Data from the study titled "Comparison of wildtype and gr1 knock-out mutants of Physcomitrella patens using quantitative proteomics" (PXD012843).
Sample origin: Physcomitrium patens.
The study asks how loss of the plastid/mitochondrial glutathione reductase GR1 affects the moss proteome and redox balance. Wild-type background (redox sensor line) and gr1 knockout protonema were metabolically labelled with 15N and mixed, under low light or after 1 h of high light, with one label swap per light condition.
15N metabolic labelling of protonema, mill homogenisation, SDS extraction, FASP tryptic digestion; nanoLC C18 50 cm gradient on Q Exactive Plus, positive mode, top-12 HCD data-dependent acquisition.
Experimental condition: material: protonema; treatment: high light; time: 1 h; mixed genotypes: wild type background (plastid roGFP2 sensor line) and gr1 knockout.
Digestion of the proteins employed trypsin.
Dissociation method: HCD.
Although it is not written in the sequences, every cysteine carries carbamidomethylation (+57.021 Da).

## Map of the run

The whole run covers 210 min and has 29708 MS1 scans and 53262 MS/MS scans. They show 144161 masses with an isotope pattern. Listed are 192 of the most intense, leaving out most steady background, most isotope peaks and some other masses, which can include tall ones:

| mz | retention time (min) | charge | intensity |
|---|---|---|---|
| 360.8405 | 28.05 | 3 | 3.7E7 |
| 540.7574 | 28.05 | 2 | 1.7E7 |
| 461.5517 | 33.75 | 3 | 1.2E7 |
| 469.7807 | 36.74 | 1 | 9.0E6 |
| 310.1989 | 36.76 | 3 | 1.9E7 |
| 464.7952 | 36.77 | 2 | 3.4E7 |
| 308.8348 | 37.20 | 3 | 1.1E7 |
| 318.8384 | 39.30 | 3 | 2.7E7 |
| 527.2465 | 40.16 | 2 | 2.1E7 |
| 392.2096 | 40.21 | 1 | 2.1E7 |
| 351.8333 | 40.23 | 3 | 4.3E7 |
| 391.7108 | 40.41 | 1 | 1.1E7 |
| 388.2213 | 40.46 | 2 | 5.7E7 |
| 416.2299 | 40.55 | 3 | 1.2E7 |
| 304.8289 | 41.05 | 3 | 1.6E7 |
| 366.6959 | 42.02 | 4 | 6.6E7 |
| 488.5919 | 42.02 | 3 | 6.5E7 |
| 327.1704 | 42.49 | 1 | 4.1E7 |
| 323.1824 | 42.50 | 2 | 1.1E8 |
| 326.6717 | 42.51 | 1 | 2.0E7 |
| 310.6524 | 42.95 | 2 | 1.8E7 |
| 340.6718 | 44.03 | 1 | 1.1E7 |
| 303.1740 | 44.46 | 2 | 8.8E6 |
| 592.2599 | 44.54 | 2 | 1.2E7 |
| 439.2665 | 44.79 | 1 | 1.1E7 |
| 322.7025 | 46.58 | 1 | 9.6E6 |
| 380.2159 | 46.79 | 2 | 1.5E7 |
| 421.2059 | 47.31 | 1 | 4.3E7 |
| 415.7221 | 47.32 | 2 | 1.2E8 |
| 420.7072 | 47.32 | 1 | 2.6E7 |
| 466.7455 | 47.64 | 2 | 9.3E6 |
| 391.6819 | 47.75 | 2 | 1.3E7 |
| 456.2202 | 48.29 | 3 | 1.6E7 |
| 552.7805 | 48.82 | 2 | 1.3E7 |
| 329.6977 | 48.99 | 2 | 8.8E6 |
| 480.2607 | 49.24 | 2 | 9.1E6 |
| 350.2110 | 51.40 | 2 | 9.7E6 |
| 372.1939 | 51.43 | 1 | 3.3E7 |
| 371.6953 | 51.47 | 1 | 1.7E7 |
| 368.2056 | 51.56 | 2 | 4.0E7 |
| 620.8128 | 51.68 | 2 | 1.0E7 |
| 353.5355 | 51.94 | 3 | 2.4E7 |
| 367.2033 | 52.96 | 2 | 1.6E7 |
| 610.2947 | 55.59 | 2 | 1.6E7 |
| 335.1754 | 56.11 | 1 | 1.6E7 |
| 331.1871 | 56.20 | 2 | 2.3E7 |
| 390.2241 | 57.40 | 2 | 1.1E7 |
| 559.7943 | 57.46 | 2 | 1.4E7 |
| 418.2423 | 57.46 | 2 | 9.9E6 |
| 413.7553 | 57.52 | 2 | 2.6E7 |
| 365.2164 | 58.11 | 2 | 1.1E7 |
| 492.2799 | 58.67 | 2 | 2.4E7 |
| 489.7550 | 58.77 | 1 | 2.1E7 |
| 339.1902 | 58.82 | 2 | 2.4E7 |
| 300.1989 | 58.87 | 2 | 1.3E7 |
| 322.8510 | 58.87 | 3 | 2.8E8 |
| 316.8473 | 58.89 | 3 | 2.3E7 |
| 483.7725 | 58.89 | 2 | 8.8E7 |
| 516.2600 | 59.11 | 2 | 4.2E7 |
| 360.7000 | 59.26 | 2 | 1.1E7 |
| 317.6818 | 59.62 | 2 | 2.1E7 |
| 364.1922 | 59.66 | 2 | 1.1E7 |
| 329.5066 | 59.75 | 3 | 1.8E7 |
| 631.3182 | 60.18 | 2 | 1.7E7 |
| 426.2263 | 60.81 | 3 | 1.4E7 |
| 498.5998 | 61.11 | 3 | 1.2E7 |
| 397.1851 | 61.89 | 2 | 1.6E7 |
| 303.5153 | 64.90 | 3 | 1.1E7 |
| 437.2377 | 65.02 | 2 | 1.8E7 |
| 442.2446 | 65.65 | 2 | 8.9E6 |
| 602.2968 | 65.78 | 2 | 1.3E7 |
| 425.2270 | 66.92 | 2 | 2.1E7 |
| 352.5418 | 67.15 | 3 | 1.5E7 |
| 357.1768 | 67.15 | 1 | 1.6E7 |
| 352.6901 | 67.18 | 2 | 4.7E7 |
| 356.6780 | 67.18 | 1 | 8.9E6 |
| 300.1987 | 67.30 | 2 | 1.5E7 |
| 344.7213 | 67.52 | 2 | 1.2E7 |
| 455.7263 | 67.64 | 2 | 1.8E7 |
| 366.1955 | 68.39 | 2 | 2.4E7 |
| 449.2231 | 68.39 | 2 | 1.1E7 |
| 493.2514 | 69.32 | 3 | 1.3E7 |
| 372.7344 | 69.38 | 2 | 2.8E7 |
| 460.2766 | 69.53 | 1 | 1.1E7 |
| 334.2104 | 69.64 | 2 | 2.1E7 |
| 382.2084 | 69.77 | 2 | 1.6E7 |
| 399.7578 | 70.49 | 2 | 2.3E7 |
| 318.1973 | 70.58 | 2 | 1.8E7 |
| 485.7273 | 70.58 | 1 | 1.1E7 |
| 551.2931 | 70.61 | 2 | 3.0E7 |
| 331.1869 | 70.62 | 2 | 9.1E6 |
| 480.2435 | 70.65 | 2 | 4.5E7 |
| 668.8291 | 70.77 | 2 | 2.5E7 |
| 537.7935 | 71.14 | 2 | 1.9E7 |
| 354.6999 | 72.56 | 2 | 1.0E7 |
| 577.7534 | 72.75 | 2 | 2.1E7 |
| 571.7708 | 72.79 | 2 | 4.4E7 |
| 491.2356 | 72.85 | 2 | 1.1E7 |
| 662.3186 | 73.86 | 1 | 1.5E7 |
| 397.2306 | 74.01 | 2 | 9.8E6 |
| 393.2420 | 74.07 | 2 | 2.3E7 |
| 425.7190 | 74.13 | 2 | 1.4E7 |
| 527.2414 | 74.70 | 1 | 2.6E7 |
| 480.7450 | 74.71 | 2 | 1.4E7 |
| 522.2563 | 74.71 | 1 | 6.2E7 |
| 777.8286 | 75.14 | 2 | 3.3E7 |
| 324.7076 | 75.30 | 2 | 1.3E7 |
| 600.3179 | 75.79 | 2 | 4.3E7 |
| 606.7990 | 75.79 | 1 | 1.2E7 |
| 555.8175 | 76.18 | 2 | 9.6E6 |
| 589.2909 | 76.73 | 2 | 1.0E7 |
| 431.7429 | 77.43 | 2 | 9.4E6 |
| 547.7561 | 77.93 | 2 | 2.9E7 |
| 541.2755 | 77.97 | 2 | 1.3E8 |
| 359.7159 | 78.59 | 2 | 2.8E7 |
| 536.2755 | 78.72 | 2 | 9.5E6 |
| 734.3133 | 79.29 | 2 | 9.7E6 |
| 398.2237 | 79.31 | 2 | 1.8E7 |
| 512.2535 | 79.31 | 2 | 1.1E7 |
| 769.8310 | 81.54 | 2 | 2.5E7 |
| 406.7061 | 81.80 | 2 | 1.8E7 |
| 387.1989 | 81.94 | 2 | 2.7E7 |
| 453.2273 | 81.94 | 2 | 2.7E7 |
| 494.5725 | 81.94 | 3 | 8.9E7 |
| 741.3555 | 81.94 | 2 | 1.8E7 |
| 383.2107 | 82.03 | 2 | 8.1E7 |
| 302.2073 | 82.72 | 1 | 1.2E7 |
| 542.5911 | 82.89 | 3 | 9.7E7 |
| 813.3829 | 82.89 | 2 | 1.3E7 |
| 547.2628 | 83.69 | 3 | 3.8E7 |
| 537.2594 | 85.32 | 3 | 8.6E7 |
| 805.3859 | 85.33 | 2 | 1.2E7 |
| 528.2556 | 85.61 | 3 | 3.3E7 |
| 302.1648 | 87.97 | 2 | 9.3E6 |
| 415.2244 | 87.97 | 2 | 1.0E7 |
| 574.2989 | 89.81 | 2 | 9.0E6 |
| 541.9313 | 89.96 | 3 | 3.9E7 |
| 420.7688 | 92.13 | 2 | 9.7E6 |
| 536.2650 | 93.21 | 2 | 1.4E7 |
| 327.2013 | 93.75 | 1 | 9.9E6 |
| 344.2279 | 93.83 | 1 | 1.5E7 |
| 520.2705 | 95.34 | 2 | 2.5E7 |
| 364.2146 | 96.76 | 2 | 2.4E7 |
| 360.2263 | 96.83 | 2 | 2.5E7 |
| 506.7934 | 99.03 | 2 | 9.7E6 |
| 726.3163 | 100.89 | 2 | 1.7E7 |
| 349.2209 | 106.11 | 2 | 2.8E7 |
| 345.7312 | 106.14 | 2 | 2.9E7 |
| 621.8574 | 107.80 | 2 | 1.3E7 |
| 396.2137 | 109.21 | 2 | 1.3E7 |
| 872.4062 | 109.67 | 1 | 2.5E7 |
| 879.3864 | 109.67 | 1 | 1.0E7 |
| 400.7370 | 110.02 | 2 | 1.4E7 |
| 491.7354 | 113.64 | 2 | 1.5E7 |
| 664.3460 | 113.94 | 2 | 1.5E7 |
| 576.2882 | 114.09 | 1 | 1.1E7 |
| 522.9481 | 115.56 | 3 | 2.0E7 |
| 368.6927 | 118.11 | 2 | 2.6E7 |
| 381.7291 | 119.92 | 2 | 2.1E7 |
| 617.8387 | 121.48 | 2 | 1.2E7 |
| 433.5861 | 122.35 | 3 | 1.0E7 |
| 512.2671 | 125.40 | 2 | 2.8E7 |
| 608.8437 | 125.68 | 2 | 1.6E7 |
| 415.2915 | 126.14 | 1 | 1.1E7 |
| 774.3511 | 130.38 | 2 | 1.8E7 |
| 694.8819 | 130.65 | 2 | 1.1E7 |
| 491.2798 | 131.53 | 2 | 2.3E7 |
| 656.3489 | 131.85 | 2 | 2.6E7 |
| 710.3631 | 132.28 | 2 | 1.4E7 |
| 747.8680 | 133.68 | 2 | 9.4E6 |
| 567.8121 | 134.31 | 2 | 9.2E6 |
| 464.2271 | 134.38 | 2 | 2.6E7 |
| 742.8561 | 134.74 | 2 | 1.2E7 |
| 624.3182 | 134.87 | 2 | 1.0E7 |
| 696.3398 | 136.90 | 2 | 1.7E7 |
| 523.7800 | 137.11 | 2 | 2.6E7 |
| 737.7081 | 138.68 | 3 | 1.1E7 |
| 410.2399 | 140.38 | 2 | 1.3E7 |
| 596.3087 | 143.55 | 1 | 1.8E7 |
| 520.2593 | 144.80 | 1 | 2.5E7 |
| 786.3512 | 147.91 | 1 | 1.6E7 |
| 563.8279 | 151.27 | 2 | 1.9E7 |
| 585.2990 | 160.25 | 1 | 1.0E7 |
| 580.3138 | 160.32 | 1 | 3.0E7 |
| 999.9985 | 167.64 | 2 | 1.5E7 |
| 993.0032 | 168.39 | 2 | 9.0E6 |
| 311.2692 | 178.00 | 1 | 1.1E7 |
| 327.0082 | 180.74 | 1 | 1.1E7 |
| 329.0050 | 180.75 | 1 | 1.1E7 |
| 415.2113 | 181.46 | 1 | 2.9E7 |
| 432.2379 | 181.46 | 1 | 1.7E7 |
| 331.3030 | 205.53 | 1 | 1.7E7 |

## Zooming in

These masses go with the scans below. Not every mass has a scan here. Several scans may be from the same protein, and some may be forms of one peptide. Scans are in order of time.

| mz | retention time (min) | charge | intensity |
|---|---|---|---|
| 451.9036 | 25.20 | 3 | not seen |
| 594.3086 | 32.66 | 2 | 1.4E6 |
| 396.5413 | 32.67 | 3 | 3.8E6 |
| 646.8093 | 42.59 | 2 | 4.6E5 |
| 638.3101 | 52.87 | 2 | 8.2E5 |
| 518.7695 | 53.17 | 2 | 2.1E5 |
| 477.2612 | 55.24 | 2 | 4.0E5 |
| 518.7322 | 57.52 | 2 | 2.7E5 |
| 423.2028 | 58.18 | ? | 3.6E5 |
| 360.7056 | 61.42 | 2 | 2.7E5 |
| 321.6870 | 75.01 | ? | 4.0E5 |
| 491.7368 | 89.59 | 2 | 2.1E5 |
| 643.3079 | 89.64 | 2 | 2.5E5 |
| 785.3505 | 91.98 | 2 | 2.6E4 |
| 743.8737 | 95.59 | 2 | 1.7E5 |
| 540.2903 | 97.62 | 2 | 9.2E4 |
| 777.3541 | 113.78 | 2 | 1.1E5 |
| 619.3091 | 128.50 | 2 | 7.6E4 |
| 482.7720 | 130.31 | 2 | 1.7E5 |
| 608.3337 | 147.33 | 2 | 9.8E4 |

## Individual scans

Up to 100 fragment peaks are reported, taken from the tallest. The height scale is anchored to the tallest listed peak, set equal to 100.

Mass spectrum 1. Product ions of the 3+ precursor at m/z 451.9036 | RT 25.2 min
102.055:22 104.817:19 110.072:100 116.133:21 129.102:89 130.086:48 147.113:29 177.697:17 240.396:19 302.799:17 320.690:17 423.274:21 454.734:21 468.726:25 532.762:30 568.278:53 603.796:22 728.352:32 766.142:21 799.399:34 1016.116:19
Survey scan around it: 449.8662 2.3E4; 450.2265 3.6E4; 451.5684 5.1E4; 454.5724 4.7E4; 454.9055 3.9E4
Assignments: 147.113 = y1 +K; 728.352 = b6; 799.399 = b7 +A; 468.726 = b8²⁺ +H; 532.762 = b10²⁺ +AG; 568.278 = b11²⁺ +A; 603.796 = b12²⁺ +A; 129.102 = y1-H2O; 130.086 = y1-NH3; 102.055 = immonium E; 110.072 = immonium H
Top hit: LREEAEAHAGAAK at M+1
Confidence: 99%

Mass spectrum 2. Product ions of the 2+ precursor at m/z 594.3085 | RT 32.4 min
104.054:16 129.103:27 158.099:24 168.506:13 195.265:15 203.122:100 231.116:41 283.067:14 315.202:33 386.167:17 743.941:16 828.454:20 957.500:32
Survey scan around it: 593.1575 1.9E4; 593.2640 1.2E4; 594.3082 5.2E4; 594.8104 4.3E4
Assignments: 315.202 = y3 +PAK; 828.454 = y8; 957.500 = y9 +E; 231.116 = b2 +MV; 129.103 = y1-H2O; 203.122 = a2; 386.167 = int GNDV; 104.054 = immonium M
Top hit: MVEGNDVKPAK
Confidence: 90%

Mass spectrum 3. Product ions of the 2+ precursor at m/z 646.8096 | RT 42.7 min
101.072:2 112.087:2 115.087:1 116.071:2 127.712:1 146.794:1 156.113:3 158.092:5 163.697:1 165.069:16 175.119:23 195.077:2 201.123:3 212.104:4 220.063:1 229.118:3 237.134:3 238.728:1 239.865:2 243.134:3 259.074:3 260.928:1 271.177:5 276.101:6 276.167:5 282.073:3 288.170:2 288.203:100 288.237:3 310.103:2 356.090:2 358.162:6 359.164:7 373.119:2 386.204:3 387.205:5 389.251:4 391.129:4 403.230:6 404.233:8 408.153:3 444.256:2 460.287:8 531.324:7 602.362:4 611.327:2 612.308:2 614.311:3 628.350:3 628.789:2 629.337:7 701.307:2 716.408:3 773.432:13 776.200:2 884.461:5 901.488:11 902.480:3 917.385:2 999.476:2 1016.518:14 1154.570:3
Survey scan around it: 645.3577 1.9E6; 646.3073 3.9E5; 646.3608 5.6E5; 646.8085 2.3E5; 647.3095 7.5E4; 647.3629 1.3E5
Assignments: 175.119 = y1 +R; 276.167 = y2 +T; 389.251 = y3 +I; 460.287 = y4 +A; 531.324 = y5 +A; 602.362 = y6 +A; 716.408 = y7 +N; 773.432 = y8 +G; 901.488 = y9 +Q; 1016.518 = y10 +D; 276.101 = b2 +M[Oxidation]Q; 391.129 = b3 +D; 158.092 = y1-NH3; 884.461 = y9-NH3; 999.476 = y10-NH3; 212.104 = b2-CH4SO; 259.074 = b2-NH3; 373.119 = b3-H2O; 614.311 = parent-CH4SO²⁺; 101.072 = immonium Q; 112.087 = immonium R-NH3
Top hit: M[Oxidation]QDQGNAAAITR at M+1
Confidence: 99%

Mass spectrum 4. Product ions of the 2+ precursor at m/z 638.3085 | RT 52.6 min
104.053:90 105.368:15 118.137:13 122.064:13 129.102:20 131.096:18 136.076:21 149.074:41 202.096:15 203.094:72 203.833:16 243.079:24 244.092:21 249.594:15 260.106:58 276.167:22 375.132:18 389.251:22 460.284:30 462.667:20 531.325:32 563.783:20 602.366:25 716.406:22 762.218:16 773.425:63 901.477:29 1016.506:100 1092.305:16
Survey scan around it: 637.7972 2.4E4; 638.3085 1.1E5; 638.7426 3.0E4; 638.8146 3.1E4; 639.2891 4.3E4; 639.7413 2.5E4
Assignments: 276.167 = y2 +TR; 389.251 = y3 +I; 460.284 = y4 +A; 531.325 = y5 +A; 602.366 = y6 +A; 716.406 = y7 +N; 773.425 = y8 +G; 901.477 = y9 +Q; 1016.506 = y10 +D; 260.106 = b2 +MQ; 375.132 = b3 +D; 563.783 = y11-H2O²⁺; 243.079 = b2-NH3; 244.092 = int QD; 104.053 = immonium M
Top hit: MQDQGNAAAITR
Confidence: 99%

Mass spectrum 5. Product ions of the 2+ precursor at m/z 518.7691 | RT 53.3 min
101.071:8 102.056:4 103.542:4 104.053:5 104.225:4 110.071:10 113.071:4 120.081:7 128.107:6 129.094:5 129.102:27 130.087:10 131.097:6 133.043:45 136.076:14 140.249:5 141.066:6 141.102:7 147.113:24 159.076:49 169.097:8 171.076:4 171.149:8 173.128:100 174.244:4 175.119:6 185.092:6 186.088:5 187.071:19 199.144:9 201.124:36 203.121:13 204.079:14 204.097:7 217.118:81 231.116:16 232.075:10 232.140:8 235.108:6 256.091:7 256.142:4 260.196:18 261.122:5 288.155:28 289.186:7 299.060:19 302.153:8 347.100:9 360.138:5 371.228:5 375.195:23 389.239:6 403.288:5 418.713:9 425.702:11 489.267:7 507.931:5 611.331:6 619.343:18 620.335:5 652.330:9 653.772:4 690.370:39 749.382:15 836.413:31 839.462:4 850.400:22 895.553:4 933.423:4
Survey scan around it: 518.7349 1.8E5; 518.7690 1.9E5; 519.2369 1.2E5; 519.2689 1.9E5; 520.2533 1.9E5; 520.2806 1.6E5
Assignments: 147.113 = y1 +K; 289.186 = y3 +AA; 489.267 = y5 +AE; 652.330 = y6 +Y; 749.382 = y7 +P; 375.195 = y7²⁺; 836.413 = y8 +S; 418.713 = y8²⁺; 201.124 = b2 +TV; 288.155 = b3 +S; 129.102 = y1-H2O; 130.087 = y1-NH3; 173.128 = a2; 102.056 = immonium E; 136.076 = immonium Y
Top hit: TVSPYAEAAK
Confidence: 99%
Looks chimeric with: DACATEELK (2+), giving 187.071 = b2; 260.196 = y2; 347.100 = b3; 389.239 = y3; 690.370 = y6; 850.400 = y7

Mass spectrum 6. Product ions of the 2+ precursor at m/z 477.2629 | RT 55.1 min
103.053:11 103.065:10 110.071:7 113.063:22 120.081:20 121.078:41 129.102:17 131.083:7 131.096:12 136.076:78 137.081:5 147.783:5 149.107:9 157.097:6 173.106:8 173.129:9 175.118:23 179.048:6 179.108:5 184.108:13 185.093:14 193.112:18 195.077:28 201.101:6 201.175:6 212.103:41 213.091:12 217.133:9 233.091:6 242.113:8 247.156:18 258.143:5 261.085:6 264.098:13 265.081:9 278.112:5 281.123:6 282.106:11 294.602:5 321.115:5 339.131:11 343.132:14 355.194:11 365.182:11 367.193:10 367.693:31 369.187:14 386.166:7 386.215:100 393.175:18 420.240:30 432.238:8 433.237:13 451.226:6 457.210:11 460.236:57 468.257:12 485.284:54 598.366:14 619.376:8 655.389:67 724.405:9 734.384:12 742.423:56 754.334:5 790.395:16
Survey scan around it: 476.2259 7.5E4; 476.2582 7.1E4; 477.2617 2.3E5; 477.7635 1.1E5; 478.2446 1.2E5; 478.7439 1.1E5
Assignments: 175.118 = y1 +R; 386.215 = y3 +PN; 485.284 = y4 +V; 598.366 = y5 +I; 655.389 = y6 +G; 742.423 = y7 +S; 420.240 = y8²⁺ +P; 212.103 = b2 +NP; 369.187 = y3-NH3; 724.405 = y7-H2O; 195.077 = b2-NH3; 281.123 = b3-H2O; 282.106 = b3-NH3; 339.131 = b4-NH3; 451.226 = b5-H2O; 184.108 = a2; 468.257 = parent-H2O²⁺; 157.097 = int PS-CO; 185.093 = int PS; 242.113 = int PSG; 258.143 = int SGI
Top hit: NPSGIVPNR
Confidence: 99%

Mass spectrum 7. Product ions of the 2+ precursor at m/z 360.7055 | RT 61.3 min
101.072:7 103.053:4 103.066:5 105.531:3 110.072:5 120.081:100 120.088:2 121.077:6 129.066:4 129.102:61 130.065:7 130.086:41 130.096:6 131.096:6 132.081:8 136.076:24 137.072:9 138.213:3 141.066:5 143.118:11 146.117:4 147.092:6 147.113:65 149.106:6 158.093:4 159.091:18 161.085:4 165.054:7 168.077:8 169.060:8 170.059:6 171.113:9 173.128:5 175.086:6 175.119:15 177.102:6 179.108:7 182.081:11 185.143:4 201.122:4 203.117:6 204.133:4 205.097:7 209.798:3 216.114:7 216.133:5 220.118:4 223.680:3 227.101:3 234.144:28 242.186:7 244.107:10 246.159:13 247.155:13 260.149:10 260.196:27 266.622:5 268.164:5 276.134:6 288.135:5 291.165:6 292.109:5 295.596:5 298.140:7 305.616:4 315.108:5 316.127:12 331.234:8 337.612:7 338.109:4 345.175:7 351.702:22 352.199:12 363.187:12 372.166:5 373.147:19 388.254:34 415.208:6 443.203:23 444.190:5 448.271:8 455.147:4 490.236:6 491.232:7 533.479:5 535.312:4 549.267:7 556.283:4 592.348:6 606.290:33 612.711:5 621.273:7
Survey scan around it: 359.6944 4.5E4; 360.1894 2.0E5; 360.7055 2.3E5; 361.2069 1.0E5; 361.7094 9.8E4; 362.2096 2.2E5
Assignments: 147.113 = y1 +K; 260.196 = y2 +L; 331.234 = y3 +A; 388.254 = y4 +G; 268.164 = y5²⁺ +F; 592.348 = y6 +G; 129.102 = y1-H2O; 130.086 = y1-NH3; 242.186 = y2-H2O; 168.077 = b2-H2O; 169.060 = b2-NH3; 316.127 = b3-NH3; 372.166 = b4-H2O; 373.147 = b4-NH3; 443.203 = b5-H2O; 444.190 = b5-NH3; 556.283 = b6-H2O; 101.072 = a1; 158.093 = a2; 351.702 = parent-H2O²⁺; 129.066 = int GA; 177.102 = int GF-CO; 205.097 = int GF; 276.134 = int FGA; 120.081 = immonium F
Top hit: QGFGALK
Confidence: 99%

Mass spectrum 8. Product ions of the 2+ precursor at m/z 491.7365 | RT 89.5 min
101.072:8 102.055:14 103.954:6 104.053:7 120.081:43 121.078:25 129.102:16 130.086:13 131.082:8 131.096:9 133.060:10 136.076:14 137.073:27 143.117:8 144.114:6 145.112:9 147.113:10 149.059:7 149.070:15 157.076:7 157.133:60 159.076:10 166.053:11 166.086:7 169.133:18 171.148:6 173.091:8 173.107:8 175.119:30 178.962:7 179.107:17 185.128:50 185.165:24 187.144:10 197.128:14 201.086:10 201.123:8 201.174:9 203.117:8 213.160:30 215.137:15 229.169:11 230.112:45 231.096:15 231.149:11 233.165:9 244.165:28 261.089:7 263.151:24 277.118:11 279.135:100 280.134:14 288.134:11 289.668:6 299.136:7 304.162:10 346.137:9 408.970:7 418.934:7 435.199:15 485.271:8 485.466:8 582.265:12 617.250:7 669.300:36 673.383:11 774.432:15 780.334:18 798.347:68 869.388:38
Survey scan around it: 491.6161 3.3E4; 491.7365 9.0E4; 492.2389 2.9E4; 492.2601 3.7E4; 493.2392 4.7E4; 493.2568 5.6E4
Assignments: 175.119 = y1 +R; 304.162 = y2 +E; 435.199 = y3 +M; 582.265 = y4 +F; 669.300 = y5 +S; 798.347 = y6 +E; 869.388 = y7 +A; 185.128 = b2 +LA; 780.334 = y6-H2O; 157.133 = a2; 102.055 = immonium E; 104.053 = immonium M; 120.081 = immonium F
Top hit: LAESFMER
Confidence: 99%

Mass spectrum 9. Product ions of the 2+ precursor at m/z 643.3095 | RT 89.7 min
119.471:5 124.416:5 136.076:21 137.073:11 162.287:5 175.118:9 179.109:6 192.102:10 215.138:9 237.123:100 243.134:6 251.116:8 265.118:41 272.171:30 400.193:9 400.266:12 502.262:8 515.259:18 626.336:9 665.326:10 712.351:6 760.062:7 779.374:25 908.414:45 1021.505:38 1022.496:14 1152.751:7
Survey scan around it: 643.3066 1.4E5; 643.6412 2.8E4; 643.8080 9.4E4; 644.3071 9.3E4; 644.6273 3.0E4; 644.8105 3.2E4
Assignments: 175.118 = y1 +R; 272.171 = y2 +P; 502.262 = y4 +TE; 665.326 = y5 +Y; 779.374 = y6 +N; 908.414 = y7 +E; 1021.505 = y8 +I; 265.118 = b2 +TY; 237.123 = a2; 215.138 = int IE-CO; 243.134 = int IE; 136.076 = immonium Y
Top hit: TYIENYTEPR
Confidence: 99%

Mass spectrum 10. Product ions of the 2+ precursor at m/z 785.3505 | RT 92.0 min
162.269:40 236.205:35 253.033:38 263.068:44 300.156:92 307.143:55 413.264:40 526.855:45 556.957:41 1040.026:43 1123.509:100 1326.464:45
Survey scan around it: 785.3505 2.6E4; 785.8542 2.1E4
Assignments: 307.143 = y2 +CK; 1123.509 = y10; 300.156 = b3 +LAD
Top hit: LADM[Oxidation]PADEAAVYCK
Confidence: 60%

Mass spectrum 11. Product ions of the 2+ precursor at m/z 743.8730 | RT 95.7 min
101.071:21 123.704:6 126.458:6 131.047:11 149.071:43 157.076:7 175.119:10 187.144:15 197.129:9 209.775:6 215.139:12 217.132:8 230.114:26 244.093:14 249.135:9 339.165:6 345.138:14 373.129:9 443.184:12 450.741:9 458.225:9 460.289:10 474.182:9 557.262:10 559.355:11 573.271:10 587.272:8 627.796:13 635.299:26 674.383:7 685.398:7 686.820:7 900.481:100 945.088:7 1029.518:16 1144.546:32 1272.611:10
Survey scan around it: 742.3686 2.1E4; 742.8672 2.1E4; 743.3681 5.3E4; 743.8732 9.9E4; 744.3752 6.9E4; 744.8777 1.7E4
Assignments: 175.119 = y1 +R; 460.289 = y4 +TLA; 559.355 = y5 +V; 674.383 = y6 +D; 900.481 = y8 +PE; 450.741 = y8²⁺; 1029.518 = y9 +E; 1144.546 = y10 +D; 1272.611 = y11 +Q; 215.139 = b2 +IT; 458.225 = b4 +QD; 587.272 = b5 +E; 627.796 = y11-H2O²⁺; 197.129 = b2-H2O; 187.144 = a2; 230.114 = int TQ; 244.093 = int QD; 345.138 = int TQD; 474.182 = int TQDE; 101.071 = immonium Q
Top hit: ITQDEPEDVTLAR
Confidence: 65%
Competing matches: ITQDEPEDVTIAR, probability 35%
Mass alone cannot separate the I and L versions.

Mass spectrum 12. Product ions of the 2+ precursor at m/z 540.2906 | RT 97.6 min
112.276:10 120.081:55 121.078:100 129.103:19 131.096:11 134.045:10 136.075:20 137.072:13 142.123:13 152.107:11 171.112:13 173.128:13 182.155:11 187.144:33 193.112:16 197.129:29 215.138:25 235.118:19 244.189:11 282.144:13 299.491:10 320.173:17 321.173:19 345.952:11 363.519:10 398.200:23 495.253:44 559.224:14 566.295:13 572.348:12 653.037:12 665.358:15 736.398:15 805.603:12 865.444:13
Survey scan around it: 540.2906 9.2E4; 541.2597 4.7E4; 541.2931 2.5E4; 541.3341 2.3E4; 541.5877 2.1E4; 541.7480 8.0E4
Assignments: 398.200 = y3 +HLE; 495.253 = y4 +P; 566.295 = y5 +A; 665.358 = y6 +V; 736.398 = y7 +A; 865.444 = y8 +E; 215.138 = b2 +LT; 197.129 = b2-H2O; 187.144 = a2
Top hit: LTEAVAPHLE
Confidence: 99%

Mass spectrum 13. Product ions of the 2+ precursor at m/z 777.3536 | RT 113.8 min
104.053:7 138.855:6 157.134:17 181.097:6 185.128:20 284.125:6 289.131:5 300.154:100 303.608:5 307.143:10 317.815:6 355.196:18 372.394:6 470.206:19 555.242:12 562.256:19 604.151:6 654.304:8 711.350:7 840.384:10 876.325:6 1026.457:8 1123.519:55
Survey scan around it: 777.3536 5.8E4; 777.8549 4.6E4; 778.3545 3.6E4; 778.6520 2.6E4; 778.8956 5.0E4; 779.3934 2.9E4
Assignments: 307.143 = y2 +CK; 470.206 = y3 +Y; 711.350 = y6 +AAV; 840.384 = y7 +E; 1026.457 = y9 +AD; 1123.519 = y10 +P; 562.256 = y10²⁺; 185.128 = b2 +LA; 300.154 = b3 +D; 289.131 = y2-H2O; 157.134 = a2; 284.125 = int PAD; 555.242 = int PADEAA; 104.053 = immonium M
Top hit: LADMPADEAAVYCK
Confidence: 99%

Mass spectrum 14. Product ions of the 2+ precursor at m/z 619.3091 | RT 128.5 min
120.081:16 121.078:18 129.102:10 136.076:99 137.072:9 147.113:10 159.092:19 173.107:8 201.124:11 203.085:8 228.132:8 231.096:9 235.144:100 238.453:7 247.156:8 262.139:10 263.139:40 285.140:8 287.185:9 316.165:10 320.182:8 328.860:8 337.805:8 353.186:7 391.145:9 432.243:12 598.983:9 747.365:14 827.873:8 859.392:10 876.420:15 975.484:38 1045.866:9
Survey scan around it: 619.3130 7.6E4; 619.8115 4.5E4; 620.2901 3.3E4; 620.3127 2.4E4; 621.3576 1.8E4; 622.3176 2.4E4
Assignments: 147.113 = y1 +K; 262.139 = y2 +D; 432.243 = y4 +GI; 747.365 = y6 +EW; 876.420 = y7 +E; 975.484 = y8 +V; 263.139 = b2 +YV; 129.102 = y1-H2O; 859.392 = y7-NH3; 235.144 = a2; 136.076 = immonium Y; 159.092 = immonium W
Top hit: YVVEEWGIDK
Confidence: 99%

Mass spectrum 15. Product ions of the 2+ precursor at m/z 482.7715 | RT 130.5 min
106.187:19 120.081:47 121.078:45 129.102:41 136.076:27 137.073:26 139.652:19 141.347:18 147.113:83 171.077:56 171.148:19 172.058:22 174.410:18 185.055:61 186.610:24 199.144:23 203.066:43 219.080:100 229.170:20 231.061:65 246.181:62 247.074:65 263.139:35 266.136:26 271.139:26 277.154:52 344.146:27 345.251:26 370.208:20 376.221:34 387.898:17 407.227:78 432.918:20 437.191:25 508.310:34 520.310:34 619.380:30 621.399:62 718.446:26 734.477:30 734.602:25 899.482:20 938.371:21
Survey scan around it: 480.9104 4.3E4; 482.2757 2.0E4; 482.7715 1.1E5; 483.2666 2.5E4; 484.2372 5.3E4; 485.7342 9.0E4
Assignments: 147.113 = y1 +K; 246.181 = y2 +V; 345.251 = y3 +V; 508.310 = y4 +Y; 621.399 = y5 +L; 734.477 = y6 +I; 231.061 = b2 +DD; 344.146 = b3 +I; 129.102 = y1-H2O; 203.066 = a2; 376.221 = int LYV; 136.076 = immonium Y
Top hit: DDILYVVK
Confidence: 99%

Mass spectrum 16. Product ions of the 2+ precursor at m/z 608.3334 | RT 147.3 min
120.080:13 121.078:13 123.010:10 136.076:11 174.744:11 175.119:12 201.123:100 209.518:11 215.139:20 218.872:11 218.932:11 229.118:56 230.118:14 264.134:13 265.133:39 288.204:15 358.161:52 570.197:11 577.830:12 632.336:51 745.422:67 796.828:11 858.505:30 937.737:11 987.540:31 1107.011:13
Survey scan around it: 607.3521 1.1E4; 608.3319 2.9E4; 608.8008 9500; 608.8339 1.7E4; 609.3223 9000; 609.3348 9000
Assignments: 175.119 = y1 +R; 288.204 = y2 +L; 632.336 = y5 +SQE; 745.422 = y6 +I; 858.505 = y7 +I; 987.540 = y8 +E; 229.118 = b2 +DL; 358.161 = b3 +E; 201.123 = a2
Top hit: DLEIISQELR
Confidence: 99%

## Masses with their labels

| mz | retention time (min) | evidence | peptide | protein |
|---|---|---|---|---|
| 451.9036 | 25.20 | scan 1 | LREEAEAHAGAAK at M+1 | Uncharacterized protein (A0A2K1J9K2) |
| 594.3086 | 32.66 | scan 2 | MVEGNDVKPAK | Uncharacterized protein (A9SPH7) |
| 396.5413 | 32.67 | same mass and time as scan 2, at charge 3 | MVEGNDVKPAK | Uncharacterized protein (A9SPH7) |
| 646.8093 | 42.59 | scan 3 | M[Oxidation]QDQGNAAAITR at M+1 | Uncharacterized protein (A9SPH7) |
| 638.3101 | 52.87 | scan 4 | MQDQGNAAAITR | Uncharacterized protein (A9SPH7) |
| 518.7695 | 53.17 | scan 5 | TVSPYAEAAK | Uncharacterized protein (A0A2K1J9K2) |
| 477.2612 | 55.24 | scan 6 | NPSGIVPNR | assimilatory sulfite reductase (ferredoxin) (A0A2K1KLS5) |
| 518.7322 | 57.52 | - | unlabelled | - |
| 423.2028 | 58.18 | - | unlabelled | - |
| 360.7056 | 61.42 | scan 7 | QGFGALK | assimilatory sulfite reductase (ferredoxin) (A0A2K1KLS5) |
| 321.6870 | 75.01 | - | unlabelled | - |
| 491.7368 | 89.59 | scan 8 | LAESFMER | assimilatory sulfite reductase (ferredoxin) (A0A2K1KLS5) |
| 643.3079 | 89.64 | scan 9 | TYIENYTEPR | assimilatory sulfite reductase (ferredoxin) (A0A2K1KLS5) |
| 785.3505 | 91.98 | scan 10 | LADM[Oxidation]PADEAAVYCK (uncertain) | Obg-like ATPase 1 (A9TD27), if the peptide is right |
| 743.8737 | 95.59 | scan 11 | ITQDEPEDVTLAR (I or L uncertain) | assimilatory sulfite reductase (ferredoxin) (A0A2K1KLS5) |
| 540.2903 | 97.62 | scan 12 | LTEAVAPHLE | Uncharacterized protein (A0A2K1J9K2) |
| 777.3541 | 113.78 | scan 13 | LADMPADEAAVYCK | Obg-like ATPase 1 (A9TD27) |
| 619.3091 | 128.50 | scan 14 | YVVEEWGIDK | assimilatory sulfite reductase (ferredoxin) (A0A2K1KLS5) |
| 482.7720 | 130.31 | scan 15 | DDILYVVK | assimilatory sulfite reductase (ferredoxin) (A0A2K1KLS5) |
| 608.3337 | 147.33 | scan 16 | DLEIISQELR | Obg-like ATPase 1 (A9TD27) |

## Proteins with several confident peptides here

- Scans 1, 5 and 12: 3 peptides of Uncharacterized protein (LOC112293578, A0A2K1J9K2). These scans cover residues 125-137, 264-273 and 296-305 of its 431 residues.
- Scans 2, 3 and 4: 2 peptides of Uncharacterized protein (LOC112276417, A9SPH7). These scans cover residues 193-204 and 353-363 of its 368 residues.
- Scans 6, 7, 8, 9, 11, 14 and 15: 7 peptides of assimilatory sulfite reductase (ferredoxin) (LOC112281345, A0A2K1KLS5). These scans cover residues 126-134, 237-249, 340-347, 369-378, 573-580 and 614-630 of its 676 residues.
- Scans 13 and 16: 2 peptides of Obg-like ATPase 1 (LOC112285174, A9TD27). These scans cover residues 146-155 and 270-283 of its 394 residues. Scan 10 may belong here too.